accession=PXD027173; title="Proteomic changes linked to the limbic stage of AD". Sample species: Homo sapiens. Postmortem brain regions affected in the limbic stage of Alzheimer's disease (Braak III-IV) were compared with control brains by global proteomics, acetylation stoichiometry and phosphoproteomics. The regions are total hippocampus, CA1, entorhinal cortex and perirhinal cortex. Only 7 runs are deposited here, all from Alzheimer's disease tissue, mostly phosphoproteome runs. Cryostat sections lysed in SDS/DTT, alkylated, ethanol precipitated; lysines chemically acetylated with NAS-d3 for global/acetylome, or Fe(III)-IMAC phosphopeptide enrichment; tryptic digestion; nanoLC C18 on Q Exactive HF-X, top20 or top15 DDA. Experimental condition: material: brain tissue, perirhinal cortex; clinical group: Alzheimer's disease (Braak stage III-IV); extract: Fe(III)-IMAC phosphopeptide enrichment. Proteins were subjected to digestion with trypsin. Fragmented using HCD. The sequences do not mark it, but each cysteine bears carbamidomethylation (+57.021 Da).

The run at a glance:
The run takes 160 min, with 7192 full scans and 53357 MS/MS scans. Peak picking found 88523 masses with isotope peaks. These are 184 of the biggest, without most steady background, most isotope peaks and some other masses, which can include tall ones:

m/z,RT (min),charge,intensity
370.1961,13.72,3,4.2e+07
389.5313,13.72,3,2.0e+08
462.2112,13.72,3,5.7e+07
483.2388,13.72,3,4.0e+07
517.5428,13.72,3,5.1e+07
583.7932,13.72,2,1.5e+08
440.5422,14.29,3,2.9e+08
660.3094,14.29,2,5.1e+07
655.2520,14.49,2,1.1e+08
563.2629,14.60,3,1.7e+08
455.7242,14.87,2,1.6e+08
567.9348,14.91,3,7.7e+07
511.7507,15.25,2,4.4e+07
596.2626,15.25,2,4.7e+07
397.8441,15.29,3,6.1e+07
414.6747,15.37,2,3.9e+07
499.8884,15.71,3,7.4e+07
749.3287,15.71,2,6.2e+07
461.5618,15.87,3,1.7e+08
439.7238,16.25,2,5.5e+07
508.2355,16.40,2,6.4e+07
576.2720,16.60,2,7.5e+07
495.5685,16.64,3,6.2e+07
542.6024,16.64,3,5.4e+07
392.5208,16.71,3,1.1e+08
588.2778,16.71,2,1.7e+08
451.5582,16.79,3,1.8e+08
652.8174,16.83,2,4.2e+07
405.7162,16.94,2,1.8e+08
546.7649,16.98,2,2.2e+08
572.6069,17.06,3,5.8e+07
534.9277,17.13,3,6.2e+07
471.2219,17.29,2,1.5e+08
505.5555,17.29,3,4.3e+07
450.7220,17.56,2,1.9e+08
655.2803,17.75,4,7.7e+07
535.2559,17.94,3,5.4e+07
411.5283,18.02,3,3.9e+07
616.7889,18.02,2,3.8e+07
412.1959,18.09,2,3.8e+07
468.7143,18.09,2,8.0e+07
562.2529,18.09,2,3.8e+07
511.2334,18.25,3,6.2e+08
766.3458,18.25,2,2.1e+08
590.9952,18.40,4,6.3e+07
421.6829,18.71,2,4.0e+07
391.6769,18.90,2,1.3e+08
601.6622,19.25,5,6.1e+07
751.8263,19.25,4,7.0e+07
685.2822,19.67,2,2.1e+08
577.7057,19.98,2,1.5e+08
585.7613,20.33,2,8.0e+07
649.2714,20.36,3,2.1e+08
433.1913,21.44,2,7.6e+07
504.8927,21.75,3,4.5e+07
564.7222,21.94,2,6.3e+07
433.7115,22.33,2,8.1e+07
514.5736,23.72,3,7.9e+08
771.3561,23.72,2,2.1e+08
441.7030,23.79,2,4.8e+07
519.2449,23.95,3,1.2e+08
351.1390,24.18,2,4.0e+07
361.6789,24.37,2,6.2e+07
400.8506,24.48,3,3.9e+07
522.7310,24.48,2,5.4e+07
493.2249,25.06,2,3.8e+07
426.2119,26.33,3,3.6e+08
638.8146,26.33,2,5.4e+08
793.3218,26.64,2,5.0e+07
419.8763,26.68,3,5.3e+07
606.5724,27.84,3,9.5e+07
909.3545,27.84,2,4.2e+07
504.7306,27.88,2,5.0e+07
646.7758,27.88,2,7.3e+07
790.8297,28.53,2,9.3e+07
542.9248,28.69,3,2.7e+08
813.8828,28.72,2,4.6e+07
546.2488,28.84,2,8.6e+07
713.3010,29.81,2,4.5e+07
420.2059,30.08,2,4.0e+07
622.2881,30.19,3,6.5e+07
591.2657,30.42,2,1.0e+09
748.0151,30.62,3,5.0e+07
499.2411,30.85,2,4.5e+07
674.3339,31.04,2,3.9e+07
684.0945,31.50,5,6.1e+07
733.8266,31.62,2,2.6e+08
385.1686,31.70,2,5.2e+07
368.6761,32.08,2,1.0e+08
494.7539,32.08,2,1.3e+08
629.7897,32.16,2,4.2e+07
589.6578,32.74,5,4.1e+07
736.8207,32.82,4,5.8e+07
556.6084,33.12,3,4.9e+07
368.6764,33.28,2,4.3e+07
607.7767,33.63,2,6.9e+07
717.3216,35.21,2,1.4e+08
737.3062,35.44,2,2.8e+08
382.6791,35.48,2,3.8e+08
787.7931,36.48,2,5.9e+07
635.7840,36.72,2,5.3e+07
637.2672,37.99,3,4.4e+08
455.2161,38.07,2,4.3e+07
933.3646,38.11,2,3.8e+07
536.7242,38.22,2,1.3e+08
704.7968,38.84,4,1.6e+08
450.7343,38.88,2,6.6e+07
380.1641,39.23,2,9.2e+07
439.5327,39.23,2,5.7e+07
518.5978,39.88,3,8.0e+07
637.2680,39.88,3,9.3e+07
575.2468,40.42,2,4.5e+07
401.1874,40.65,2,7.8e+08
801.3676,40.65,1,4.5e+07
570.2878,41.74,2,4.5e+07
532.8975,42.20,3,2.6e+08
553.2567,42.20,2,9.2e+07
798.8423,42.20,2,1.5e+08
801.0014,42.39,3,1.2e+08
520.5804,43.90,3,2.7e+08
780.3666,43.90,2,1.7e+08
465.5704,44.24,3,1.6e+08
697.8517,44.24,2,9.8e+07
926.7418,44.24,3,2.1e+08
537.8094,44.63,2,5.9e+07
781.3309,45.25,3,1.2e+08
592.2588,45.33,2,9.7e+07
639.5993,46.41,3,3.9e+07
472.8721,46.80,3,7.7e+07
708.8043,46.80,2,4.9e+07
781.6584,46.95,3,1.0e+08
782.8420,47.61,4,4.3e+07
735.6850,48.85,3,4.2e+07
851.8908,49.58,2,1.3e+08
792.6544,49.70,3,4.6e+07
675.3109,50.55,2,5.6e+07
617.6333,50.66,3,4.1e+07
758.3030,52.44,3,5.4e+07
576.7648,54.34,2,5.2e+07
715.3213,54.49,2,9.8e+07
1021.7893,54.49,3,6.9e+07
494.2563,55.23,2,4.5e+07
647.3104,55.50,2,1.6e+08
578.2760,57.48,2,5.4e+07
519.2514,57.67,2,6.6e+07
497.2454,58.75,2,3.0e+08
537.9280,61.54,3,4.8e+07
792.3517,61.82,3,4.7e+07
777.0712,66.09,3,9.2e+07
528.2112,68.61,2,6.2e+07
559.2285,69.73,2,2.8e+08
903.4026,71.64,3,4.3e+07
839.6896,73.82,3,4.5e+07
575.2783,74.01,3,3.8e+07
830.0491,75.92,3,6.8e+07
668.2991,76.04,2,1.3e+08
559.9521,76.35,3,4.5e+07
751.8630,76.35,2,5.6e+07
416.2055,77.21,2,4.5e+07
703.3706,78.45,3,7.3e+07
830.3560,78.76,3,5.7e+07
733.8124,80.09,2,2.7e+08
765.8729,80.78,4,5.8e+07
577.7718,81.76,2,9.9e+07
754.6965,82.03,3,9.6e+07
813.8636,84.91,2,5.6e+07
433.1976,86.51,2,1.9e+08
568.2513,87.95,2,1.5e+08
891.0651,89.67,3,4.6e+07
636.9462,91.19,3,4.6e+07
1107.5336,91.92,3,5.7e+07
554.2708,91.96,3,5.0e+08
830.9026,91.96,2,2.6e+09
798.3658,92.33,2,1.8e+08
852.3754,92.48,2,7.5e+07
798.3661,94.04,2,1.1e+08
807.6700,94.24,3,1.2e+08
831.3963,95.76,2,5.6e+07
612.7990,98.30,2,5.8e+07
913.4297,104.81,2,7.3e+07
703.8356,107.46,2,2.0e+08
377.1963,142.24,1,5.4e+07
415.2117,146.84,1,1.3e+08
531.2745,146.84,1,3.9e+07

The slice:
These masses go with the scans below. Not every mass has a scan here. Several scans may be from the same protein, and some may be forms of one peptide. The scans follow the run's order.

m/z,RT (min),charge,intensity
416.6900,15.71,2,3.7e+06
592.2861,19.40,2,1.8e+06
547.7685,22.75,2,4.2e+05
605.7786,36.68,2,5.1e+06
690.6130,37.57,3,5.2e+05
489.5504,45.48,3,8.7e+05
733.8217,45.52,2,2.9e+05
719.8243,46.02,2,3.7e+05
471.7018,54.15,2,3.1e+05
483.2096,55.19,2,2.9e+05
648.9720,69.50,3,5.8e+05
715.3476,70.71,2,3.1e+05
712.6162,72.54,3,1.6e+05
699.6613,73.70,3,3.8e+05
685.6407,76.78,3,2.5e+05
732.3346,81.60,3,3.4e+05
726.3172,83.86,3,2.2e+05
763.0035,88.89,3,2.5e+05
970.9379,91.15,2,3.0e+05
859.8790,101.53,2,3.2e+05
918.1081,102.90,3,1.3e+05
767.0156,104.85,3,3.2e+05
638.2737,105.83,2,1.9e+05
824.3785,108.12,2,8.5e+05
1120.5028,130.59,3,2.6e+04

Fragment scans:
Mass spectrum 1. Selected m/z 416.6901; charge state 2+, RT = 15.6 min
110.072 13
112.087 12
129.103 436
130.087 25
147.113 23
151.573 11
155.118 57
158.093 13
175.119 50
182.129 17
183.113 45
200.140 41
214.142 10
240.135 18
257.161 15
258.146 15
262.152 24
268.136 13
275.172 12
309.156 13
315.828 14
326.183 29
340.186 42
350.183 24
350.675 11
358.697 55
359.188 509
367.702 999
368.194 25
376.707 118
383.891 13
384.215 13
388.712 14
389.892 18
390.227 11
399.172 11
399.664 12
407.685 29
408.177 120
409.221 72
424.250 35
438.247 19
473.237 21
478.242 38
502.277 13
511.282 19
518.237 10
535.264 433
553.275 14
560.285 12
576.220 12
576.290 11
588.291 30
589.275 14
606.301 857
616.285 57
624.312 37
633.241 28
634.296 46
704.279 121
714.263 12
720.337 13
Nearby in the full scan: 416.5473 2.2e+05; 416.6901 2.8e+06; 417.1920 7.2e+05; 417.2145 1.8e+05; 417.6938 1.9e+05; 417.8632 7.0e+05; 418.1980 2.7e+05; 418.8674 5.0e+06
Assignments:
ion	m/z
y1 +R	175.119
y2 +S	262.152
y3 +F	409.221
y4 +S[+79.9663]	576.220
y5 +G	633.241
y6 +A	704.279
b2 +KA	200.140
b3 +G	257.161
y1-17	158.093
y4-98	478.242
y5-98	535.264
y5-98^2	268.136
y6-98	606.301
b2-18	182.129
b2-17	183.113
b3-17	240.135
b4-98	326.183
b6-98	560.285
precursor-98^2	367.702
precursor-18^2	407.685
precursor-17^2	408.177
immonium R-17	112.087
Peptide call: KAGS[+79.9663]FSR
Reliability: 99%
Also possible: none found

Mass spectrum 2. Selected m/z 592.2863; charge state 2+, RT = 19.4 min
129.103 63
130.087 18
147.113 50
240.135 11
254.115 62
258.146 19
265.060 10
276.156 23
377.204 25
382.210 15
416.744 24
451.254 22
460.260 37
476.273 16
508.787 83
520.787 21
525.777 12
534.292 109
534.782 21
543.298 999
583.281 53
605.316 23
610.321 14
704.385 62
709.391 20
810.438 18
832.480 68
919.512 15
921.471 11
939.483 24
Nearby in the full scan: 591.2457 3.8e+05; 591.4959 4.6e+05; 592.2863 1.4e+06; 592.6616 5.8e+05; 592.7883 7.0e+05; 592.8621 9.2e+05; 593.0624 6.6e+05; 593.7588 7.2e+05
Assignments:
ion	m/z
y1 +K	147.113
y2 +E	276.156
y3 +T	377.204
y4 +V	476.273
y5 +E	605.316
y6 +V	704.385
y7 +K	832.480
y7^2	416.744
y8 +S	919.512
y8^2	460.260
y9^2 +P	508.787
b2 +S[+79.9663]P	265.060
y1-18	129.103
y1-17	130.087
y2-18	258.146
y8-18^2	451.254
b3-98	254.115
b4-98	382.210
b6-98	610.321
b7-98	709.391
b8-98	810.438
b9-98	939.483
precursor-98^2	543.298
precursor-18^2	583.281
Peptide call: S[+79.9663]PSKVEVTEK
Reliability: 99%
Also possible: none found

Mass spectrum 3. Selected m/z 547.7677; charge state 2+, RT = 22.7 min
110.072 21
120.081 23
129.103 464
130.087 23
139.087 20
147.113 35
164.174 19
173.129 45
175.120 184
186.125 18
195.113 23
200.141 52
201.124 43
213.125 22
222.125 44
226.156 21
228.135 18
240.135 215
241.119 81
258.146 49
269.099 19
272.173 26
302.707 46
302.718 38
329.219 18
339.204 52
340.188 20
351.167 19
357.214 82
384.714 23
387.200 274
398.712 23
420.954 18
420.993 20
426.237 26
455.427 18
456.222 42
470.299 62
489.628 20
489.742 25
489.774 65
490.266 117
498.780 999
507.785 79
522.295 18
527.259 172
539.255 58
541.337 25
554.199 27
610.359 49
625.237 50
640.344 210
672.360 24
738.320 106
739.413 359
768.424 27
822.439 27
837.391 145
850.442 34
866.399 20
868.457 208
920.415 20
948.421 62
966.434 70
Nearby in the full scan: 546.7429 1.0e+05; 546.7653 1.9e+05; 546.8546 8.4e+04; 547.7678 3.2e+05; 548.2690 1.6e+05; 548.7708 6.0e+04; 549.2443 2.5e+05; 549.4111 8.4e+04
Assignments:
ion	m/z
y1 +R	175.120
y3 +PD	387.200
y4 +S[+79.9663]	554.199
y5 +A	625.237
y6 +L	738.320
y7 +V	837.391
y8 +E	966.434
b2 +KE	258.146
b3 +V	357.214
b4 +L	470.299
b5 +A	541.337
b8 +S[+79.9663]PD	920.415
y4-98	456.222
y5-98	527.259
y6-98	640.344
y7-98	739.413
y8-98	868.457
y8-18	948.421
b2-18	240.135
b2-17	241.119
b3-18	339.204
b3-17	340.188
b6-98	610.359
b8-98	822.439
a3	329.219
precursor-98^2	498.780
precursor-17^2	539.255
Peptide call: KEVLAS[+79.9663]PDR
Reliability: 99%
Also possible: none found

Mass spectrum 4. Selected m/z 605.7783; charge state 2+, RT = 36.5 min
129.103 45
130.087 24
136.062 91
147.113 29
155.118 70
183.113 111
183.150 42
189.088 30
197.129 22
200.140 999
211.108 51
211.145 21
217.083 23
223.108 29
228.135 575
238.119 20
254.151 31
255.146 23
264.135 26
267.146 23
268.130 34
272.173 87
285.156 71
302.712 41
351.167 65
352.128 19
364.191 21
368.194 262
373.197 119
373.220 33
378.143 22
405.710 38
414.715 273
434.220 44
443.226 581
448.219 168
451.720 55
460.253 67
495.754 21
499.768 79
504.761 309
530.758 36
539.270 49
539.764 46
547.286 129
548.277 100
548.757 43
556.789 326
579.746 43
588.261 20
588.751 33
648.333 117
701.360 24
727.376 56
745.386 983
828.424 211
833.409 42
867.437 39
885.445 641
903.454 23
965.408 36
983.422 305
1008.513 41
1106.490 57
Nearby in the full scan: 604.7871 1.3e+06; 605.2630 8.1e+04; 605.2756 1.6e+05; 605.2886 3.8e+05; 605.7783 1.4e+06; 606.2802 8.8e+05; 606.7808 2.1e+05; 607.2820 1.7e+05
Assignments:
ion	m/z
y2 +PR	272.173
y3 +T	373.220
y4 +S	460.253
y5 +S	547.286
y6 +T	648.333
y7 +P	745.386
y7^2	373.197
y9 +GT[+79.9663]	983.422
y10^2 +L	548.757
b2 +NL	228.135
b3 +G	285.156
y2-17	255.146
y4-17	443.226
y7-18	727.376
y7-18^2	364.191
y8-98	828.424
y8-98^2	414.715
y9-98	885.445
y9-18	965.408
y10-98^2	499.768
b2-17	211.108
b3-18	267.146
b3-17	268.130
b4-98	368.194
a2	200.140
precursor-98^2	556.789
int. TS	189.088
int. LGT[+79.9663]	352.128
Peptide call: NLGT[+79.9663]PTSSTPR
Reliability: 99%
Also possible: none found

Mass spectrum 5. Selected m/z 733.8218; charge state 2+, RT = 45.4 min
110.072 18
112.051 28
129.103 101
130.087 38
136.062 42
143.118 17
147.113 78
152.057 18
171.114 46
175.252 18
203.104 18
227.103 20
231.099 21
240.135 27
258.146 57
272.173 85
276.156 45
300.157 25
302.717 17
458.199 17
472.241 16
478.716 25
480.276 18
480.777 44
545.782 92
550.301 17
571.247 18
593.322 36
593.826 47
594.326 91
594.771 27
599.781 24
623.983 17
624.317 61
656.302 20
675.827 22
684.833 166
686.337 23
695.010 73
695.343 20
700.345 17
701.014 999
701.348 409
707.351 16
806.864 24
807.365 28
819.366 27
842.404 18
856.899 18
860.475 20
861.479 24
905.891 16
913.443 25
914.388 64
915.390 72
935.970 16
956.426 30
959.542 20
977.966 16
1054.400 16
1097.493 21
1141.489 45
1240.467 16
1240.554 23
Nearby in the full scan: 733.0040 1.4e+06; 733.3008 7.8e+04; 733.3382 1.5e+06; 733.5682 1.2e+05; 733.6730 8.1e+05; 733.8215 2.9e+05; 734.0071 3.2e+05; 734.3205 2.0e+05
Assignments:
ion	m/z
y2 +PR	272.173
y8	1054.400
b2 +AV	171.114
b3 +E	300.157
b5 +LH	550.301
b7 +YE	842.404
y6-98	656.302
y7-98	819.366
y8-98	956.426
y8-98^2	478.716
y10-98^2	599.781
b10-98	1097.493
a2	143.118
precursor-98^2	684.833
immonium H	110.072
Peptide call: AVELHYEEGS[+79.9663]PR
Reliability: 95%
Also possible: none found

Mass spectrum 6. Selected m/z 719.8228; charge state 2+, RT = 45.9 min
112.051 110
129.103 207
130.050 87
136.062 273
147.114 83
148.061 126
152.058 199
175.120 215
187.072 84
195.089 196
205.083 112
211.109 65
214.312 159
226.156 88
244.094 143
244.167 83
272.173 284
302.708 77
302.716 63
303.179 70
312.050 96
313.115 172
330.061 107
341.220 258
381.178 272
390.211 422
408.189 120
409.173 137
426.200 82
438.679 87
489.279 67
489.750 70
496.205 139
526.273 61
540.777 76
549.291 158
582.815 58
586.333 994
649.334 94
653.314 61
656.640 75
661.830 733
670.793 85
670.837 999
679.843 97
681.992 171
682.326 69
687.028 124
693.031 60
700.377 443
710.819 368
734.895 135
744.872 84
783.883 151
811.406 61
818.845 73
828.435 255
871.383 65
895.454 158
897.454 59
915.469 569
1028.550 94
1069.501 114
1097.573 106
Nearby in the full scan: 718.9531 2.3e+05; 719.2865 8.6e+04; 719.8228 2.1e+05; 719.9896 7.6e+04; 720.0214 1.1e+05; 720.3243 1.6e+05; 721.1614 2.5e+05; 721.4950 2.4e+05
Assignments:
ion	m/z
y1 +R	175.120
y2 +Q	303.179
y3 +S	390.211
y4 +V	489.279
y5 +P	586.333
y6 +N	700.377
y7 +Q	828.435
y8 +S	915.469
y9 +L	1028.550
b2 +QD	244.094
y7-17	811.406
y8-18	897.454
y10-98	1097.573
y10-98^2	549.291
b3-98	313.115
b4-98	426.200
precursor-98^2	670.837
precursor-18^2	710.819
Peptide call: QDS[+79.9663]LSQNPVSQR
Reliability: 99%
Also possible: none found

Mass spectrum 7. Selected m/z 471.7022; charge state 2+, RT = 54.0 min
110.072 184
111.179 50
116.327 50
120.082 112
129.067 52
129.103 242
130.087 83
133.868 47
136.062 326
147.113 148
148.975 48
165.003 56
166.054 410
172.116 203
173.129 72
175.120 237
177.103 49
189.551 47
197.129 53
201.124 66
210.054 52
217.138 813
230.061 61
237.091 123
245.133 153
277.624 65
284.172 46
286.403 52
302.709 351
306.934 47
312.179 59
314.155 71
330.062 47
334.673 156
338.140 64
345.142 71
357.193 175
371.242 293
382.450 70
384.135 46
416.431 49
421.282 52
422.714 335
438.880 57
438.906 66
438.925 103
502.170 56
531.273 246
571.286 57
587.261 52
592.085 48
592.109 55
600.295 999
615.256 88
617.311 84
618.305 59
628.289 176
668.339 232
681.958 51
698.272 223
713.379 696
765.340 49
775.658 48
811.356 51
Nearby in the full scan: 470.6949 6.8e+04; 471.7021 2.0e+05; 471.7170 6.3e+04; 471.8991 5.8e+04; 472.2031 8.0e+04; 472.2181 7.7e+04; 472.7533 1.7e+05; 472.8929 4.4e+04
Assignments:
ion	m/z
y1 +R	175.120
y3 +PV	371.242
y4 +C	531.273
y5 +S[+79.9663]	698.272
y6 +L	811.356
b2 +ML	245.133
y5-98	600.295
y6-98	713.379
y6-98^2	357.193
b3-98	314.155
a2	217.138
a3	384.135
precursor-98^2	422.714
int. PV	197.129
Peptide call: MLS[+79.9663]CPVR
Reliability: 99%
Also possible: none found

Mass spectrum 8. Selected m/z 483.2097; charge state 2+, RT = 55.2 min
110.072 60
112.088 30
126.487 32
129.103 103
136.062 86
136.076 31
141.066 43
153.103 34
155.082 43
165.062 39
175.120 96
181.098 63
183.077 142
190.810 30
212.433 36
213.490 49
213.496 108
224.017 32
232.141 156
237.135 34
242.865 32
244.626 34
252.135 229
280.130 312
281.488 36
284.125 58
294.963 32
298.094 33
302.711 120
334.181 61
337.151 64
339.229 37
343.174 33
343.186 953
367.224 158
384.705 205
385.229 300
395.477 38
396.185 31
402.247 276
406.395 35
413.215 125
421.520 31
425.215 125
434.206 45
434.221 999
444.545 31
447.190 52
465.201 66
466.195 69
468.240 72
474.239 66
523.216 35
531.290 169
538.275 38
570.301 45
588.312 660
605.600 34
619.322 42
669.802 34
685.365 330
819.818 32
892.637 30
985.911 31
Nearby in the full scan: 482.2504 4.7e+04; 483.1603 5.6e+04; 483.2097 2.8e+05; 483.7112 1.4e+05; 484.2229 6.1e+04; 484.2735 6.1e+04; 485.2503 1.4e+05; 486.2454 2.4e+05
Assignments:
ion	m/z
y1 +R	175.120
y2 +G	232.141
y4 +GL	402.247
y5 +E	531.290
y6 +G	588.312
y7 +P	685.365
y7^2	343.186
y6-18	570.301
y7-18^2	334.181
y8-98^2	384.705
b2-98	183.077
b3-98	280.130
b4-98	337.151
b5-98	466.195
b6-98	523.216
precursor-98^2	434.221
int. PG	155.082
int. PGE	284.125
immonium R-17	112.088
Peptide call: [+42.0106]-GT[+79.9663]PGEGLGR
Reliability: 99%
Also possible: none found

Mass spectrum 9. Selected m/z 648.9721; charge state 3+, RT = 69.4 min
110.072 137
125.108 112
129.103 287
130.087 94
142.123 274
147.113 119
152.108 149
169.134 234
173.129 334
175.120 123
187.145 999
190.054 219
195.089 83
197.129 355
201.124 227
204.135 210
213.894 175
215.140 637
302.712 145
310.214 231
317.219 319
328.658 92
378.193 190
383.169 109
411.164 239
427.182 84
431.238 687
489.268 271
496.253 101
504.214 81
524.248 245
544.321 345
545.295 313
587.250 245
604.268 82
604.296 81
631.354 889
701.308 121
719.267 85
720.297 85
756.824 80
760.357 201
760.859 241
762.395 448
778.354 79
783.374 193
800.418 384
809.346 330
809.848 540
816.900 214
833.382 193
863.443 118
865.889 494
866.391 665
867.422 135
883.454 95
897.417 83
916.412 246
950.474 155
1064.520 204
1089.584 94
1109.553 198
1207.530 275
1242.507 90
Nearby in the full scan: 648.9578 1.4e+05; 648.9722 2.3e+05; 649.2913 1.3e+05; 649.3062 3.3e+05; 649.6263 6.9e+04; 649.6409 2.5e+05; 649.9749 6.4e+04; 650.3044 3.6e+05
Assignments:
ion	m/z
y1 +K	147.113
y2 +G	204.135
y3 +L	317.219
y5 +GD	489.268
y6 +D	604.296
y8 +PV	800.418
y11 +PET[+79.9663]	1207.530
y11^2	604.268
y13^2 +GH	701.308
y15^2 +SE	809.346
y16^2 +L	865.889
y17^2 +T	916.412
b2 +LT	215.140
y1-18	129.103
y1-17	130.087
y9-98	883.454
y11-98	1109.553
y14-18^2	756.824
y15-98^2	760.357
y16-98^2	816.900
y17-98^2	867.422
b2-18	197.129
b3-18	310.214
a2	187.145
int. LS-28	173.129
int. GH	195.089
int. LS	201.124
int. SEGH	411.164
int. PET[+79.9663]PVD	719.267
immonium H	110.072
y15-98^2 13C	760.859
y15^2 13C	809.848
y16^2 13C	866.391
Peptide call: LTLSEGHPET[+79.9663]PVDGDLGK
Reliability: 99%
Also possible: none found

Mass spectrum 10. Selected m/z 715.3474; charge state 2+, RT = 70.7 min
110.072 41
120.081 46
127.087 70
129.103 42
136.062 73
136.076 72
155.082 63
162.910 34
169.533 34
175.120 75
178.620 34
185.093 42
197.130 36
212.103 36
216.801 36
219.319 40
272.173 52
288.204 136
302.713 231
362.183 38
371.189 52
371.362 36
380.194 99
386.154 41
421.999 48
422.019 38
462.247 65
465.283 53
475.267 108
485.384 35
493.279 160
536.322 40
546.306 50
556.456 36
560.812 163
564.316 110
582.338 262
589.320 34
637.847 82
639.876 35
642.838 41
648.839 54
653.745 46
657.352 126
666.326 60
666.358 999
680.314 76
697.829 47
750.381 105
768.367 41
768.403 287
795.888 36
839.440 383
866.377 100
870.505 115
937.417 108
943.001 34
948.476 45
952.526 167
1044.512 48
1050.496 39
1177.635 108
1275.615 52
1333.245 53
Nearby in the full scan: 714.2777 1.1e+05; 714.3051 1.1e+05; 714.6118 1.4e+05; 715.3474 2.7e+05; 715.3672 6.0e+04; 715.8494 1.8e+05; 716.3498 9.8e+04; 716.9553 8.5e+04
Assignments:
ion	m/z
y1 +R	175.120
y2 +L	288.204
y6	680.314
y8 +GE	866.377
y9 +A	937.417
y10 +L	1050.496
y13 +GPA	1275.615
b2 +GP	155.082
b3 +G	212.103
b5 +PA	380.194
b6 +L	493.279
b7 +A	564.316
b9 +GE	750.381
y6-98	582.338
y8-98	768.403
y9-98	839.440
y10-98	952.526
y12-98^2	560.812
y13-98	1177.635
y13-98^2	589.320
y14-98^2	637.847
b5-18	362.183
b6-18	475.267
b7-18	546.306
b13-98	1044.512
a2	127.087
a6	465.283
a7	536.322
precursor-98^2	666.358
Peptide call: GPGPALAGEPAGS[+79.9663]LR
Reliability: 99%
Also possible: none found

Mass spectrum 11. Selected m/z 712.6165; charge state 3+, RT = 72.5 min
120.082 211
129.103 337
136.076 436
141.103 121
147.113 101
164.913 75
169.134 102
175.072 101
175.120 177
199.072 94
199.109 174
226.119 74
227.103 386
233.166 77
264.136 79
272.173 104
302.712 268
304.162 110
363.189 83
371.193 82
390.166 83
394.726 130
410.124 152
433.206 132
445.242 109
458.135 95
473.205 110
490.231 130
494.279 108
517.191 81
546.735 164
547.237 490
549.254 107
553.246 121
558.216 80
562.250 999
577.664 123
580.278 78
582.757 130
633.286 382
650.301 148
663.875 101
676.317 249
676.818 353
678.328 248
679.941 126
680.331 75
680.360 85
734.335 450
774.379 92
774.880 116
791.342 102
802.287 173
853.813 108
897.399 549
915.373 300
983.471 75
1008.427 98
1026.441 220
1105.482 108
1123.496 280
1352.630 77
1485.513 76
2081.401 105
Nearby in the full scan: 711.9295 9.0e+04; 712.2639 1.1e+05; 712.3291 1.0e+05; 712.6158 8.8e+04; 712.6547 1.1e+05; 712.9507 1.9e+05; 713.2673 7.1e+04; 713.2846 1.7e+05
Assignments:
ion	m/z
y1 +R	175.120
y2 +E	304.162
y3 +E	433.206
y4 +E	562.250
y5 +A	633.286
y6 +T	734.335
y7 +Y	897.399
y8 +E	1026.441
y9 +P	1123.496
b5	517.191
y8-18	1008.427
y9-18	1105.482
y9-18^2	553.246
b8-98	802.287
b9-98	915.373
a2	175.072
int. PE-28	199.109
int. PE	227.103
int. PEY	390.166
immonium Y	136.076
Peptide call: DSGQESES[+79.9663]IPEYTAEEER
Reliability: 60%
Also possible: DSGQES[+79.9663]ESIPEYTAEEER [35%]
The fragments leave the site open.

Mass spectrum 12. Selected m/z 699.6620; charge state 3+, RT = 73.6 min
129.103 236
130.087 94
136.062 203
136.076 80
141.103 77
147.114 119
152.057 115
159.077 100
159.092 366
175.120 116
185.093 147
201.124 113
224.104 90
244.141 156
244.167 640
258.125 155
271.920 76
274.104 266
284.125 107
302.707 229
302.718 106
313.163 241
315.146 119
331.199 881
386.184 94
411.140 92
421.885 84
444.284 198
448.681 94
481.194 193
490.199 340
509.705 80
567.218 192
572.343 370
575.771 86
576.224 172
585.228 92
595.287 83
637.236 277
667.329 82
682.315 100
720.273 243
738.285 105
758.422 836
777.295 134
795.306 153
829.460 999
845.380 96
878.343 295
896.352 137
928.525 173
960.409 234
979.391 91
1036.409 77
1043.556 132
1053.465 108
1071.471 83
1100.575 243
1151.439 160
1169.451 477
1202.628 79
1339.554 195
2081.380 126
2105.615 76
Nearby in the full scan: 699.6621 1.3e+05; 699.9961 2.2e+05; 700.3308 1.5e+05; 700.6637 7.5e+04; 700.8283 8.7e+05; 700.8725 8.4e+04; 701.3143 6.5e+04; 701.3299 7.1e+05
Assignments:
ion	m/z
y1 +K	147.114
y2 +P	244.167
y3 +S	331.199
y4 +I	444.284
y5 +Q	572.343
y6 +W	758.422
y7 +A	829.460
y8 +V	928.525
y9 +D	1043.556
y10 +G	1100.575
b2 +RS	244.141
b3 +S[+79.9663]	411.140
b5 +PE	637.236
b6 +T	738.285
b7 +G	795.306
b8 +T	896.352
b8^2	448.681
b11 +TGD	1169.451
b11^2	585.228
b13 +VA	1339.554
y1-18	129.103
y1-17	130.087
b3-98	313.163
b6-18	720.273
b7-18	777.295
b8-18	878.343
b9-18	979.391
b9-18^2	490.199
b10-18	1036.409
b11-98	1071.471
b11-18	1151.439
b11-18^2	576.224
int. TG	159.077
int. SP	185.093
int. IS	201.124
int. AW	258.125
int. TGD	274.104
int. WQ	315.146
int. AWQ	386.184
immonium W	159.092
Peptide call: RSS[+79.9663]PETGTTGDVAWQISPK
Reliability: 95%
Also possible: none found

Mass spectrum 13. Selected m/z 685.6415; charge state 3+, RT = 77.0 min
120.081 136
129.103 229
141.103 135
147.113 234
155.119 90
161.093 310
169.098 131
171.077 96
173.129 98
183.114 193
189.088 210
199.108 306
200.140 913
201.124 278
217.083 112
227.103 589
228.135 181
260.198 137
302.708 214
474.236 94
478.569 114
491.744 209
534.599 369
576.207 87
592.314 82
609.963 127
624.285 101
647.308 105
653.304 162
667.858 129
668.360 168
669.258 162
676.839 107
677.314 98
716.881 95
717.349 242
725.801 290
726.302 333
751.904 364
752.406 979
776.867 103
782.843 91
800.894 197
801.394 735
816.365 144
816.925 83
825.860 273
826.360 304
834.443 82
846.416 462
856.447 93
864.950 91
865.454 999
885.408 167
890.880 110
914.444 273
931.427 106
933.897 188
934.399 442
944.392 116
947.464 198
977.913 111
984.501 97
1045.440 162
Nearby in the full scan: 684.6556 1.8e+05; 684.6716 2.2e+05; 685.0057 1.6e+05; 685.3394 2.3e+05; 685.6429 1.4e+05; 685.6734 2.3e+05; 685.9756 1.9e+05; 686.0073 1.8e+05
Assignments:
ion	m/z
y1 +K	147.113
y2 +L	260.198
y5 +SNM	592.314
y8 +GS[+79.9663]Q	944.392
y9 +T	1045.440
y14^2	816.365
b2^2 +KK	129.103
y8-98	846.416
y9-98	947.464
y9-98^2	474.236
immonium F	120.081
Peptide call: KKS[+79.9663]PDFNLTGS[+79.9663]QSNMLK
Reliability: 85%
Also possible: KKS[+79.9663]PDFNLTGSQS[+79.9663]NMLK [5%]
The fragments leave the site open.

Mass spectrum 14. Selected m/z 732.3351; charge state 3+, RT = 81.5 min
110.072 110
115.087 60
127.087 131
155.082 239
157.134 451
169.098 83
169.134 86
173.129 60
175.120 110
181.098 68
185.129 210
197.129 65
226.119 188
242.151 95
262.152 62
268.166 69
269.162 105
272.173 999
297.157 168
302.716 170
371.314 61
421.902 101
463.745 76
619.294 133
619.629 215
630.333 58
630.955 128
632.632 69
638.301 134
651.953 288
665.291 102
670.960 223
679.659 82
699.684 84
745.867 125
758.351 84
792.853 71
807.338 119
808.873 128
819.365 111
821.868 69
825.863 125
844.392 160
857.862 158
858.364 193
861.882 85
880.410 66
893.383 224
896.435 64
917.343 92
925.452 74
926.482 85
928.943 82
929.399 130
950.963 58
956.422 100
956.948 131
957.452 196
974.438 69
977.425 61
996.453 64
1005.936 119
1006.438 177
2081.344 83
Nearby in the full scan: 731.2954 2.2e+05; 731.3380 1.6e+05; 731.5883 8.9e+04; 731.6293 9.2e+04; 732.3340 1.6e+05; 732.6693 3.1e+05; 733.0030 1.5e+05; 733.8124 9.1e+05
Assignments:
ion	m/z
y1 +R	175.120
y2 +P	272.173
y7	917.343
y13^2	807.338
y14^2 +T	857.862
y15^2 +A	893.383
y17^2 +PA	977.425
y17^3	651.953
y18^2 +G	1005.936
y18^3	670.960
b2 +AL	185.129
b3 +G	242.151
y7-98	819.365
y8-98	956.422
y13-98^2	758.351
y14-98^2	808.873
y14-64^2	825.863
y15-98^2	844.392
y18-98^2	956.948
a2	157.134
int. GP-28	127.087
int. GP	155.082
int. PA	169.098
int. GPA	226.119
int. LGP	268.166
int. GPAA	297.157
immonium H	110.072
y14^2 13C	858.364
y18-98^2 13C	957.452
y18^2 13C	1006.438
Peptide call: ALGPAATM[+15.9949]AVELHYEEGS[+79.9663]PR
Reliability: 90%
Also possible: none found

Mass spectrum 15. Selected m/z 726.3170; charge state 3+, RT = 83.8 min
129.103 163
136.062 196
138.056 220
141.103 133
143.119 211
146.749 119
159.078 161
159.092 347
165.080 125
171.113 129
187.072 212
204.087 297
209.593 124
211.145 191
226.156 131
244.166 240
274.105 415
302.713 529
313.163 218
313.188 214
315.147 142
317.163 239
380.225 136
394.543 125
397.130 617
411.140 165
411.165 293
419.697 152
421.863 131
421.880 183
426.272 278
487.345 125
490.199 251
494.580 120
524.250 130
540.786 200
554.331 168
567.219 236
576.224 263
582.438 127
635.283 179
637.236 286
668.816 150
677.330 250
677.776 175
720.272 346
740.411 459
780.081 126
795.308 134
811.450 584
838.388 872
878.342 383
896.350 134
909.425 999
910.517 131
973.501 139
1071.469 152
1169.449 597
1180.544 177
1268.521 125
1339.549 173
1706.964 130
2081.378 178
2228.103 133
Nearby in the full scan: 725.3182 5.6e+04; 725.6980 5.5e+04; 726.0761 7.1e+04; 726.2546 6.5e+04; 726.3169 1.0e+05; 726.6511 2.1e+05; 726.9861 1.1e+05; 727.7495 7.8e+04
Compared with scan 12, the neutral mass is about 79.96 Da heavier. Shared peaks include scan 12's b3, b5, b7, b8, b11, b13 and y2. Moved by the same mass: that scan's y3 to 411.165, y4 to 524.250, y6 to 838.388, y7 to 909.425, y10 to 1180.544.
Assignments:
ion	m/z
y2 +PK	244.166
y3 +S[+79.9663]	411.165
y4 +I	524.250
y6 +WQ	838.388
y6^2	419.697
y7 +A	909.425
y10 +GDV	1180.544
b3 +RSS[+79.9663]	411.140
b5 +PE	637.236
b7 +TG	795.308
b8 +T	896.350
b11 +TGD	1169.449
b12 +V	1268.521
b13 +A	1339.549
y1-18	129.103
y2-18	226.156
y3-98	313.188
y4-98	426.272
y5-98	554.331
y5-17	635.283
y6-98	740.411
y7-98	811.450
y8-98	910.517
b3-98	313.163
b6-18	720.272
b8-18	878.342
b9-18^2	490.199
b11-98	1071.469
b11-18^2	576.224
int. VA-28	143.119
int. TG	159.078
int. VA	171.113
int. TGD	274.105
int. WQ	315.147
immonium W	159.092
Peptide call: RSS[+79.9663]PETGTTGDVAWQIS[+79.9663]PK
Reliability: 75%
Also possible: RS[+79.9663]SPETGTTGDVAWQIS[+79.9663]PK [20%]
The fragments leave the site open.

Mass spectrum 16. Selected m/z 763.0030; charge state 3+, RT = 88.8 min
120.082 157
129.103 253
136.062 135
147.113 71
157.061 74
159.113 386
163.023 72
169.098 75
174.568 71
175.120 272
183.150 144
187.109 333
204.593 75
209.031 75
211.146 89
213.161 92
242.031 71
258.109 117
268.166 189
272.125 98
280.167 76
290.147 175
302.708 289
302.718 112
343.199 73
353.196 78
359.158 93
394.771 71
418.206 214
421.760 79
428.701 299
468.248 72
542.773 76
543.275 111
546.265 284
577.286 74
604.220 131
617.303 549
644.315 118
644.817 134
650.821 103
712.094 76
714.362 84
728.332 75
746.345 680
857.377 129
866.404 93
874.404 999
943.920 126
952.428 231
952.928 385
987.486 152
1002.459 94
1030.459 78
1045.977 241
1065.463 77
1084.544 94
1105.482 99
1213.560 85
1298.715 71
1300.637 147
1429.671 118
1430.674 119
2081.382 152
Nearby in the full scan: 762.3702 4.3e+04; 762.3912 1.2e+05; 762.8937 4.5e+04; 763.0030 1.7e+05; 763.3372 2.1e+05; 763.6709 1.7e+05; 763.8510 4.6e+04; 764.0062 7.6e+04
Assignments:
ion	m/z
y1 +R	175.120
y2 +D	290.147
y3 +Q	418.206
y4 +Q	546.265
y5 +A	617.303
y6 +E	746.345
y7 +Q	874.404
y8 +I	987.486
y9 +P	1084.544
y9^2	542.773
b2 +VS	187.109
b4 +VG	343.199
y6-18	728.332
y7-17	857.377
y7-18^2	428.701
y10-98^2	577.286
y11-98	1300.637
y11-98^2	650.821
y12-98	1429.671
y15-98^2	866.404
y17-98^2	952.428
b2-18	169.098
b3-18	268.166
b11-98	1105.482
a2	159.113
int. PI-28	183.150
int. PI	211.146
int. QE	258.109
int. VGD	272.125
int. SVGD	359.158
int. PIQE	468.248
immonium F	120.082
y17-98^2 13C	952.928
y12-98 13C	1430.674
Peptide call: VSVGDSSQEFS[+79.9663]PIQEAQQDR
Reliability: 99%
Also possible: none found

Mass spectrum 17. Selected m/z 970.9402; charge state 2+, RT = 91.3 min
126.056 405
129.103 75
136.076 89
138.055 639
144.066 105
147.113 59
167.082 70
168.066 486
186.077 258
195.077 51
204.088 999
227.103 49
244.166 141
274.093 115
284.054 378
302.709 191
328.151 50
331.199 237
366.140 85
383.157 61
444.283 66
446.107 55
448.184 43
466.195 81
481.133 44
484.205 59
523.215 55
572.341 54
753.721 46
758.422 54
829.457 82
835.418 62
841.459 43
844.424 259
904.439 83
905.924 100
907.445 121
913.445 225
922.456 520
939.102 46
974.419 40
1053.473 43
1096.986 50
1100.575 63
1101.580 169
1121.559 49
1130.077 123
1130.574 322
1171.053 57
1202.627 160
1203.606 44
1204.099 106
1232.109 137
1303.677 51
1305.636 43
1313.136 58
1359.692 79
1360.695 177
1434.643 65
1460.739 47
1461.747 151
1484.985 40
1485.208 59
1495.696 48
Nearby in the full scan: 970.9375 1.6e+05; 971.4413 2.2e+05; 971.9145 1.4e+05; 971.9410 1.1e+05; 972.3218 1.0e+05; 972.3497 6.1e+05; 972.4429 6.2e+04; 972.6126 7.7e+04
Against scan 12, the neutral mass is about 156.10 Da lighter. Shared peaks include that scan's y1, y2, y3, y4, y5, y6, y7 and y10. Shifted by that mass: that scan's b5 to 481.133 (b4 here).
Assignments:
ion	m/z
y1 +K	147.113
y2 +P	244.166
y3 +S	331.199
y4 +I	444.283
y5 +Q	572.341
y6 +W	758.422
y7 +A	829.457
y10 +GDV	1100.575
y13 +GTT	1359.692
y14 +T	1460.739
b4	481.133
y1-18	129.103
b4-98	383.157
b5-98	484.205
Peptide call: S[+79.9663]SPETGTTGDVAWQISPK
Reliability: 65%
Also possible: SS[+79.9663]PETGTTGDVAWQISPK [25%]
The fragments leave the site open.

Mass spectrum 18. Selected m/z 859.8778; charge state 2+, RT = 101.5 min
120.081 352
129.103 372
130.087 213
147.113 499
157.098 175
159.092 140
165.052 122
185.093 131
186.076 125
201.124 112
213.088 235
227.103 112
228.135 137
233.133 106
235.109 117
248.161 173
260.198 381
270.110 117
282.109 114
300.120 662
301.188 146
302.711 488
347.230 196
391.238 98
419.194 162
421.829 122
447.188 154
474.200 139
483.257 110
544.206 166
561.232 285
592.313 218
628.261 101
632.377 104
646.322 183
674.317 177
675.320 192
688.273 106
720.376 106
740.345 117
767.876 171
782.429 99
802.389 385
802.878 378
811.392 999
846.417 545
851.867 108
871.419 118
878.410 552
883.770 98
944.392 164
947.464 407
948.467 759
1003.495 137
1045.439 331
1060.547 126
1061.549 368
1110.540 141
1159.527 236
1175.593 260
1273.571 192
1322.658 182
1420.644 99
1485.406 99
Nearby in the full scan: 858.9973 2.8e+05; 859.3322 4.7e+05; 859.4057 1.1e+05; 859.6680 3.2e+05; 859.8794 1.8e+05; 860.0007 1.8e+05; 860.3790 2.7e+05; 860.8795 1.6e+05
Relative to scan 13, the neutral mass is about 336.16 Da lighter. The peaks in common include that scan's y1, y2, y5, y8 and y9.
Assignments:
ion	m/z
y1 +K	147.113
y2 +L	260.198
y3 +M	391.238
y5 +SN	592.313
y6 +Q	720.376
y8 +GS[+79.9663]	944.392
y9 +T	1045.439
b2 +SP	185.093
b3 +D	300.120
b4 +F	447.188
b5 +N	561.232
b6 +L	674.317
y1-18	129.103
y1-17	130.087
y8-98	846.417
y9-98	947.464
y10-98	1060.547
b3-18	282.109
b5-17	544.206
a2	157.098
a4	419.194
a6	646.322
int. PDFN	474.200
immonium F	120.081
Peptide call: SPDFNLTGS[+79.9663]QSNMLK
Reliability: 98%
Also possible: none found

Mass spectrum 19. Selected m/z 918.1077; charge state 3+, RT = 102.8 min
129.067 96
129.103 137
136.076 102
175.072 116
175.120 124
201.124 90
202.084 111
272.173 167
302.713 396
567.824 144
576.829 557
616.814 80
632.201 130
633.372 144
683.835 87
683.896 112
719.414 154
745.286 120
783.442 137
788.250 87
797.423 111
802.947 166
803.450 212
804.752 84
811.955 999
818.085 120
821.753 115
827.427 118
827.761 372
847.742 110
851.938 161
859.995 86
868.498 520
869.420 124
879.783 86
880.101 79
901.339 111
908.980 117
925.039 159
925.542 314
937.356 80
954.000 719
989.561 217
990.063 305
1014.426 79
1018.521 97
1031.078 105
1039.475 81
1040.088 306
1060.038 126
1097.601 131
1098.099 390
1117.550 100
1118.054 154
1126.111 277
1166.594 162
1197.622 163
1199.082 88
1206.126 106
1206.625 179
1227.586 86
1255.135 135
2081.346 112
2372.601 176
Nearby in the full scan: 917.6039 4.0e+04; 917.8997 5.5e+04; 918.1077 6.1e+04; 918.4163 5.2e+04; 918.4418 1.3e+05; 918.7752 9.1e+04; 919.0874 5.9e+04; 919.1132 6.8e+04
Assignments:
ion	m/z
y1 +R	175.120
y11^2	576.829
y12^2 +L	633.372
y13^2 +T	683.896
y14^2 +A	719.414
y15^2 +Q	783.442
y16^2 +G	811.955
y17^2 +L	868.498
y18^2 +L	925.039
y19^2 +E	989.561
y20^2 +T	1040.088
y21^2 +D	1097.601
y22^2 +G	1126.111
y23^2 +C	1206.126
b2 +SS	175.072
y11-18^2	567.824
y16-18^2	802.947
y20-18^2	1031.078
y23-17^2	1197.622
int. LS	201.124
y16-18^2 13C	803.450
y18^2 13C	925.542
y19^2 13C	990.063
y23^2 13C	1206.625
Peptide call: SSS[+79.9663]CGDTELLGQATLPVGSPSRPLSR
Reliability: 80%
Also possible: S[+79.9663]SSCGDTELLGQATLPVGSPSRPLSR [10%]; SS[+79.9663]SCGDTELLGQATLPVGSPSRPLSR [5%]
The fragments leave the site open.

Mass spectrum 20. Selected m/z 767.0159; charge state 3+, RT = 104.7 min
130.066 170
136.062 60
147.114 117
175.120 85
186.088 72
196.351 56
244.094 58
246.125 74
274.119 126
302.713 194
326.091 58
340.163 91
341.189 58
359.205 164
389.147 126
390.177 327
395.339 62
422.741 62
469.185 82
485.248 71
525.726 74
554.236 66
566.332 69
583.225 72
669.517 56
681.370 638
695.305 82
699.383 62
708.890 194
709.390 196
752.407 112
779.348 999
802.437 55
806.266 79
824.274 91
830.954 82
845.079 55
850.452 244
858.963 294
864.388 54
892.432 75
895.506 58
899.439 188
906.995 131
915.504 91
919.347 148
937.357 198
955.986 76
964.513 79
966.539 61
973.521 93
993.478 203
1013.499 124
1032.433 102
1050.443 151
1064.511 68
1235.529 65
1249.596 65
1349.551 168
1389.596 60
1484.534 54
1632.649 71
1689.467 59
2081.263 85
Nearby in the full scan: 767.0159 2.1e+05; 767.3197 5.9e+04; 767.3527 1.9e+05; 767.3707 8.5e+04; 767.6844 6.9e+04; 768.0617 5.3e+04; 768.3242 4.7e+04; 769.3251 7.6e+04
Assignments:
ion	m/z
y1 +R	175.120
y3 +PS	359.205
y5 +GS[+79.9663]	583.225
y7 +PV	779.348
y7^2	390.177
y8 +L	892.432
y9 +T	993.478
y10 +A	1064.511
y12 +GQ	1249.596
b8	824.274
b9 +L	937.357
b10 +L	1050.443
b12 +GQ	1235.529
y5-98	485.248
y7-98	681.370
y9-98	895.506
y10-98	966.539
b3-18	244.094
b8-18	806.266
b9-18	919.347
b10-18	1032.433
b14-18	1389.596
int. GQ	186.088
Peptide call: SSSCGDTELLGQATLPVGS[+79.9663]PSR
Reliability: 90%
Also possible: none found

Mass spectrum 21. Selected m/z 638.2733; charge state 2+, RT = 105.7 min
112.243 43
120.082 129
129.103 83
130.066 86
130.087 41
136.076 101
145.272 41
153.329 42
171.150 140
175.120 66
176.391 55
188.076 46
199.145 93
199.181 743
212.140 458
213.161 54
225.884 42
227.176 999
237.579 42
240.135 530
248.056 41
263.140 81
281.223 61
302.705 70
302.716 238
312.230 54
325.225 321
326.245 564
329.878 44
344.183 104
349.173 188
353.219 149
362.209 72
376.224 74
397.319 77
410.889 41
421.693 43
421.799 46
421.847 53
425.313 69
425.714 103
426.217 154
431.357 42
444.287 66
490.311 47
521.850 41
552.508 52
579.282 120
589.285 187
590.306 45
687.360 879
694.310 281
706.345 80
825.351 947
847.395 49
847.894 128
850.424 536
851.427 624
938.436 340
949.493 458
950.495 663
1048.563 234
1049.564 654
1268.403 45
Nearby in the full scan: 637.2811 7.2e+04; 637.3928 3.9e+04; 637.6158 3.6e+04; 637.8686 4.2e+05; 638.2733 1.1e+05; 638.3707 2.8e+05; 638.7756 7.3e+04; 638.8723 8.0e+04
Assignments:
ion	m/z
y3 +SDK	349.173
y5 +MV	579.282
y6 +D	694.310
y7 +M	825.351
y8 +I	938.436
y1-18	129.103
y1-17	130.087
b3-98	240.135
b4-98	353.219
precursor-98^2	589.285
Peptide call: GS[+79.9663]LIMDMVSDK
Reliability: 99%
Also possible: none found

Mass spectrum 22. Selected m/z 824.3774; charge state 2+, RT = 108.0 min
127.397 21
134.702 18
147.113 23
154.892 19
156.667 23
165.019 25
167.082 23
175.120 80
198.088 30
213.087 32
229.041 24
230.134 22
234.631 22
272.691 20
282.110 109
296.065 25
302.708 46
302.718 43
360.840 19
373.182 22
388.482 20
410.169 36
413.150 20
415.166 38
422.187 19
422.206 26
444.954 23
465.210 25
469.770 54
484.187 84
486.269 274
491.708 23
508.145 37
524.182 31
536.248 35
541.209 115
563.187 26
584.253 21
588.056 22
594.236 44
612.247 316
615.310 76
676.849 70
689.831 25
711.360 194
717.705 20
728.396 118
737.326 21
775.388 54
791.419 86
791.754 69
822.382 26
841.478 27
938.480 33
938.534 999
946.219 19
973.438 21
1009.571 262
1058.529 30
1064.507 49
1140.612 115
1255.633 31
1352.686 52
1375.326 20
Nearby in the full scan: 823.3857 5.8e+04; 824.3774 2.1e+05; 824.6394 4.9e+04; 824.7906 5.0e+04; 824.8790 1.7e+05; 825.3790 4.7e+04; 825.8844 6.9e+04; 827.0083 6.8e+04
Assignments:
ion	m/z
y1 +R	175.120
y4 +PVD	486.269
y5 +E	615.310
y6 +L	728.396
y7 +I	841.478
y8 +P	938.534
y8^2	469.770
y9 +A	1009.571
y10 +M	1140.612
y11 +D	1255.633
y12 +P	1352.686
y12^2	676.849
b3 +GAS[+79.9663]	296.065
b5 +PD	508.145
b3-98	198.088
b5-98	410.169
b6-98	541.209
b7-98	612.247
b9-98	822.382
b11-98	1064.507
precursor-98^2	775.388
int. PD	213.087
int. PDMA	415.166
Peptide call: GAS[+79.9663]PDMAPILEPVDR
Reliability: 99%
Also possible: none found

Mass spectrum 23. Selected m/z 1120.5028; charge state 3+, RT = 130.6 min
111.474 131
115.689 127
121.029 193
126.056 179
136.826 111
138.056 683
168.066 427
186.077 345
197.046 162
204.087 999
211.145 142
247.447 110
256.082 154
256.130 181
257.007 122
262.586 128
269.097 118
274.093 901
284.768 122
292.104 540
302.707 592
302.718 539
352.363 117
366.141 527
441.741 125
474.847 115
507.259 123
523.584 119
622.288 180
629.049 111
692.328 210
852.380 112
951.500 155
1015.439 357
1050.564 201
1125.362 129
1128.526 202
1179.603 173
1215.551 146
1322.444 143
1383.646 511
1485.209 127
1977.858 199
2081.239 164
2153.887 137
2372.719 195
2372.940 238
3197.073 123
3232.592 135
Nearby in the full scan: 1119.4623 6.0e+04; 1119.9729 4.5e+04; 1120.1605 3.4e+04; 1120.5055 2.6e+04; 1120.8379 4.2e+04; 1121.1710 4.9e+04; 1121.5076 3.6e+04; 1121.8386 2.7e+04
Assignments:
ion	m/z
y4	507.259
y5 +D	622.288
y7 +TE	852.380
y8 +Y	1015.439
y9 +L	1128.526
y10 +S	1215.551
y12 +PA	1383.646
y12^2	692.328
b2 +IP	211.145
b9	951.500
b10 +V	1050.564
b11 +E	1179.603
int. PAS	256.130
Peptide call: IPPTPMNSLVESS[+79.9663]PSTEEPASLYTEDMTQK
Reliability: 50%
Also possible: IPPTPMNSLVESSPS[+79.9663]TEEPASLYTEDMTQK [20%]; IPPTPMNSLVESSPST[+79.9663]EEPASLYTEDMTQK [10%]; IPPTPMNSLVES[+79.9663]SPSTEEPASLYTEDMTQK [10%]
The fragments leave the site open.

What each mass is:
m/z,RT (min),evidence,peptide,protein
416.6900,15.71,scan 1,KAGS[+79.9663]FSR,C2CD2L
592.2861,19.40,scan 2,S[+79.9663]PSKVEVTEK,C2CD2L
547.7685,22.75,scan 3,KEVLAS[+79.9663]PDR,TNKS1BP1
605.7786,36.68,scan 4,NLGT[+79.9663]PTSSTPR,C2CD2L
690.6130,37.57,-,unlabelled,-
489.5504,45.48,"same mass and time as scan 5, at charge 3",AVELHYEEGS[+79.9663]PR,C2CD2L
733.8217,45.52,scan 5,AVELHYEEGS[+79.9663]PR,C2CD2L
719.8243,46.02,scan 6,QDS[+79.9663]LSQNPVSQR,GRIN2A
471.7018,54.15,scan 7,MLS[+79.9663]CPVR,RUSC2
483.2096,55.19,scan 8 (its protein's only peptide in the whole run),[+42.0106]-GT[+79.9663]PGEGLGR,DDAH2 (rests on one peptide)
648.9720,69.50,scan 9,LTLSEGHPET[+79.9663]PVDGDLGK,PRUNE2
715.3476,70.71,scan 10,GPGPALAGEPAGS[+79.9663]LR,C2CD2L
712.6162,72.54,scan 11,DSGQESES[+79.9663]IPEYTAEEER (site uncertain),PRUNE2
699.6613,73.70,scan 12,RSS[+79.9663]PETGTTGDVAWQISPK,PRUNE2
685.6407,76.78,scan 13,KKS[+79.9663]PDFNLTGS[+79.9663]QSNMLK (site uncertain),GRIN2A
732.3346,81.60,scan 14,ALGPAATM[+15.9949]AVELHYEEGS[+79.9663]PR,C2CD2L
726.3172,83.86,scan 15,RSS[+79.9663]PETGTTGDVAWQIS[+79.9663]PK (site uncertain),PRUNE2
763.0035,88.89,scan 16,VSVGDSSQEFS[+79.9663]PIQEAQQDR,RUSC2
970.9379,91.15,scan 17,S[+79.9663]SPETGTTGDVAWQISPK (site uncertain),PRUNE2
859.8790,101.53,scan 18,SPDFNLTGS[+79.9663]QSNMLK,GRIN2A
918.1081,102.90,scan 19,SSS[+79.9663]CGDTELLGQATLPVGSPSRPLSR (site uncertain),C2CD2L
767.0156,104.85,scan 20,SSSCGDTELLGQATLPVGS[+79.9663]PSR,C2CD2L
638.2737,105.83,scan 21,GS[+79.9663]LIMDMVSDK,GRIN2A
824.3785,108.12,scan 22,GAS[+79.9663]PDMAPILEPVDR,PRUNE2
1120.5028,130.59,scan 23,IPPTPMNSLVESS[+79.9663]PSTEEPASLYTEDMTQK (site uncertain),PRUNE2

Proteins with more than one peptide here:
- Scans 1, 2, 4, 5, 10, 14, 19 and 20: 8 peptides of Phospholipid transfer protein C2CD2L (C2CD2L, O14523). These scans cover residues 47-61, 356-381, 394-424, 468-477 and 678-684 of its 706 residues.
- Scans 6, 13, 18 and 21: 4 peptides of Glutamate receptor ionotropic, NMDA 2A (GRIN2A, Q12879). These scans cover residues 880-896, 928-938 and 1023-1034 of its 1464 residues.
- Scans 7 and 16: 2 peptides of AP-4 complex accessory subunit RUSC2 (RUSC2, Q8N2Y8). These scans cover residues 517-523 and 564-583 of its 1516 residues.
- Scans 9, 11, 12, 15, 17, 22 and 23: 6 peptides of Protein prune homolog 2 (PRUNE2, Q8WUY3). These scans cover residues 608-637, 1787-1805, 2209-2223, 2322-2339 and 2859-2876 of its 3088 residues.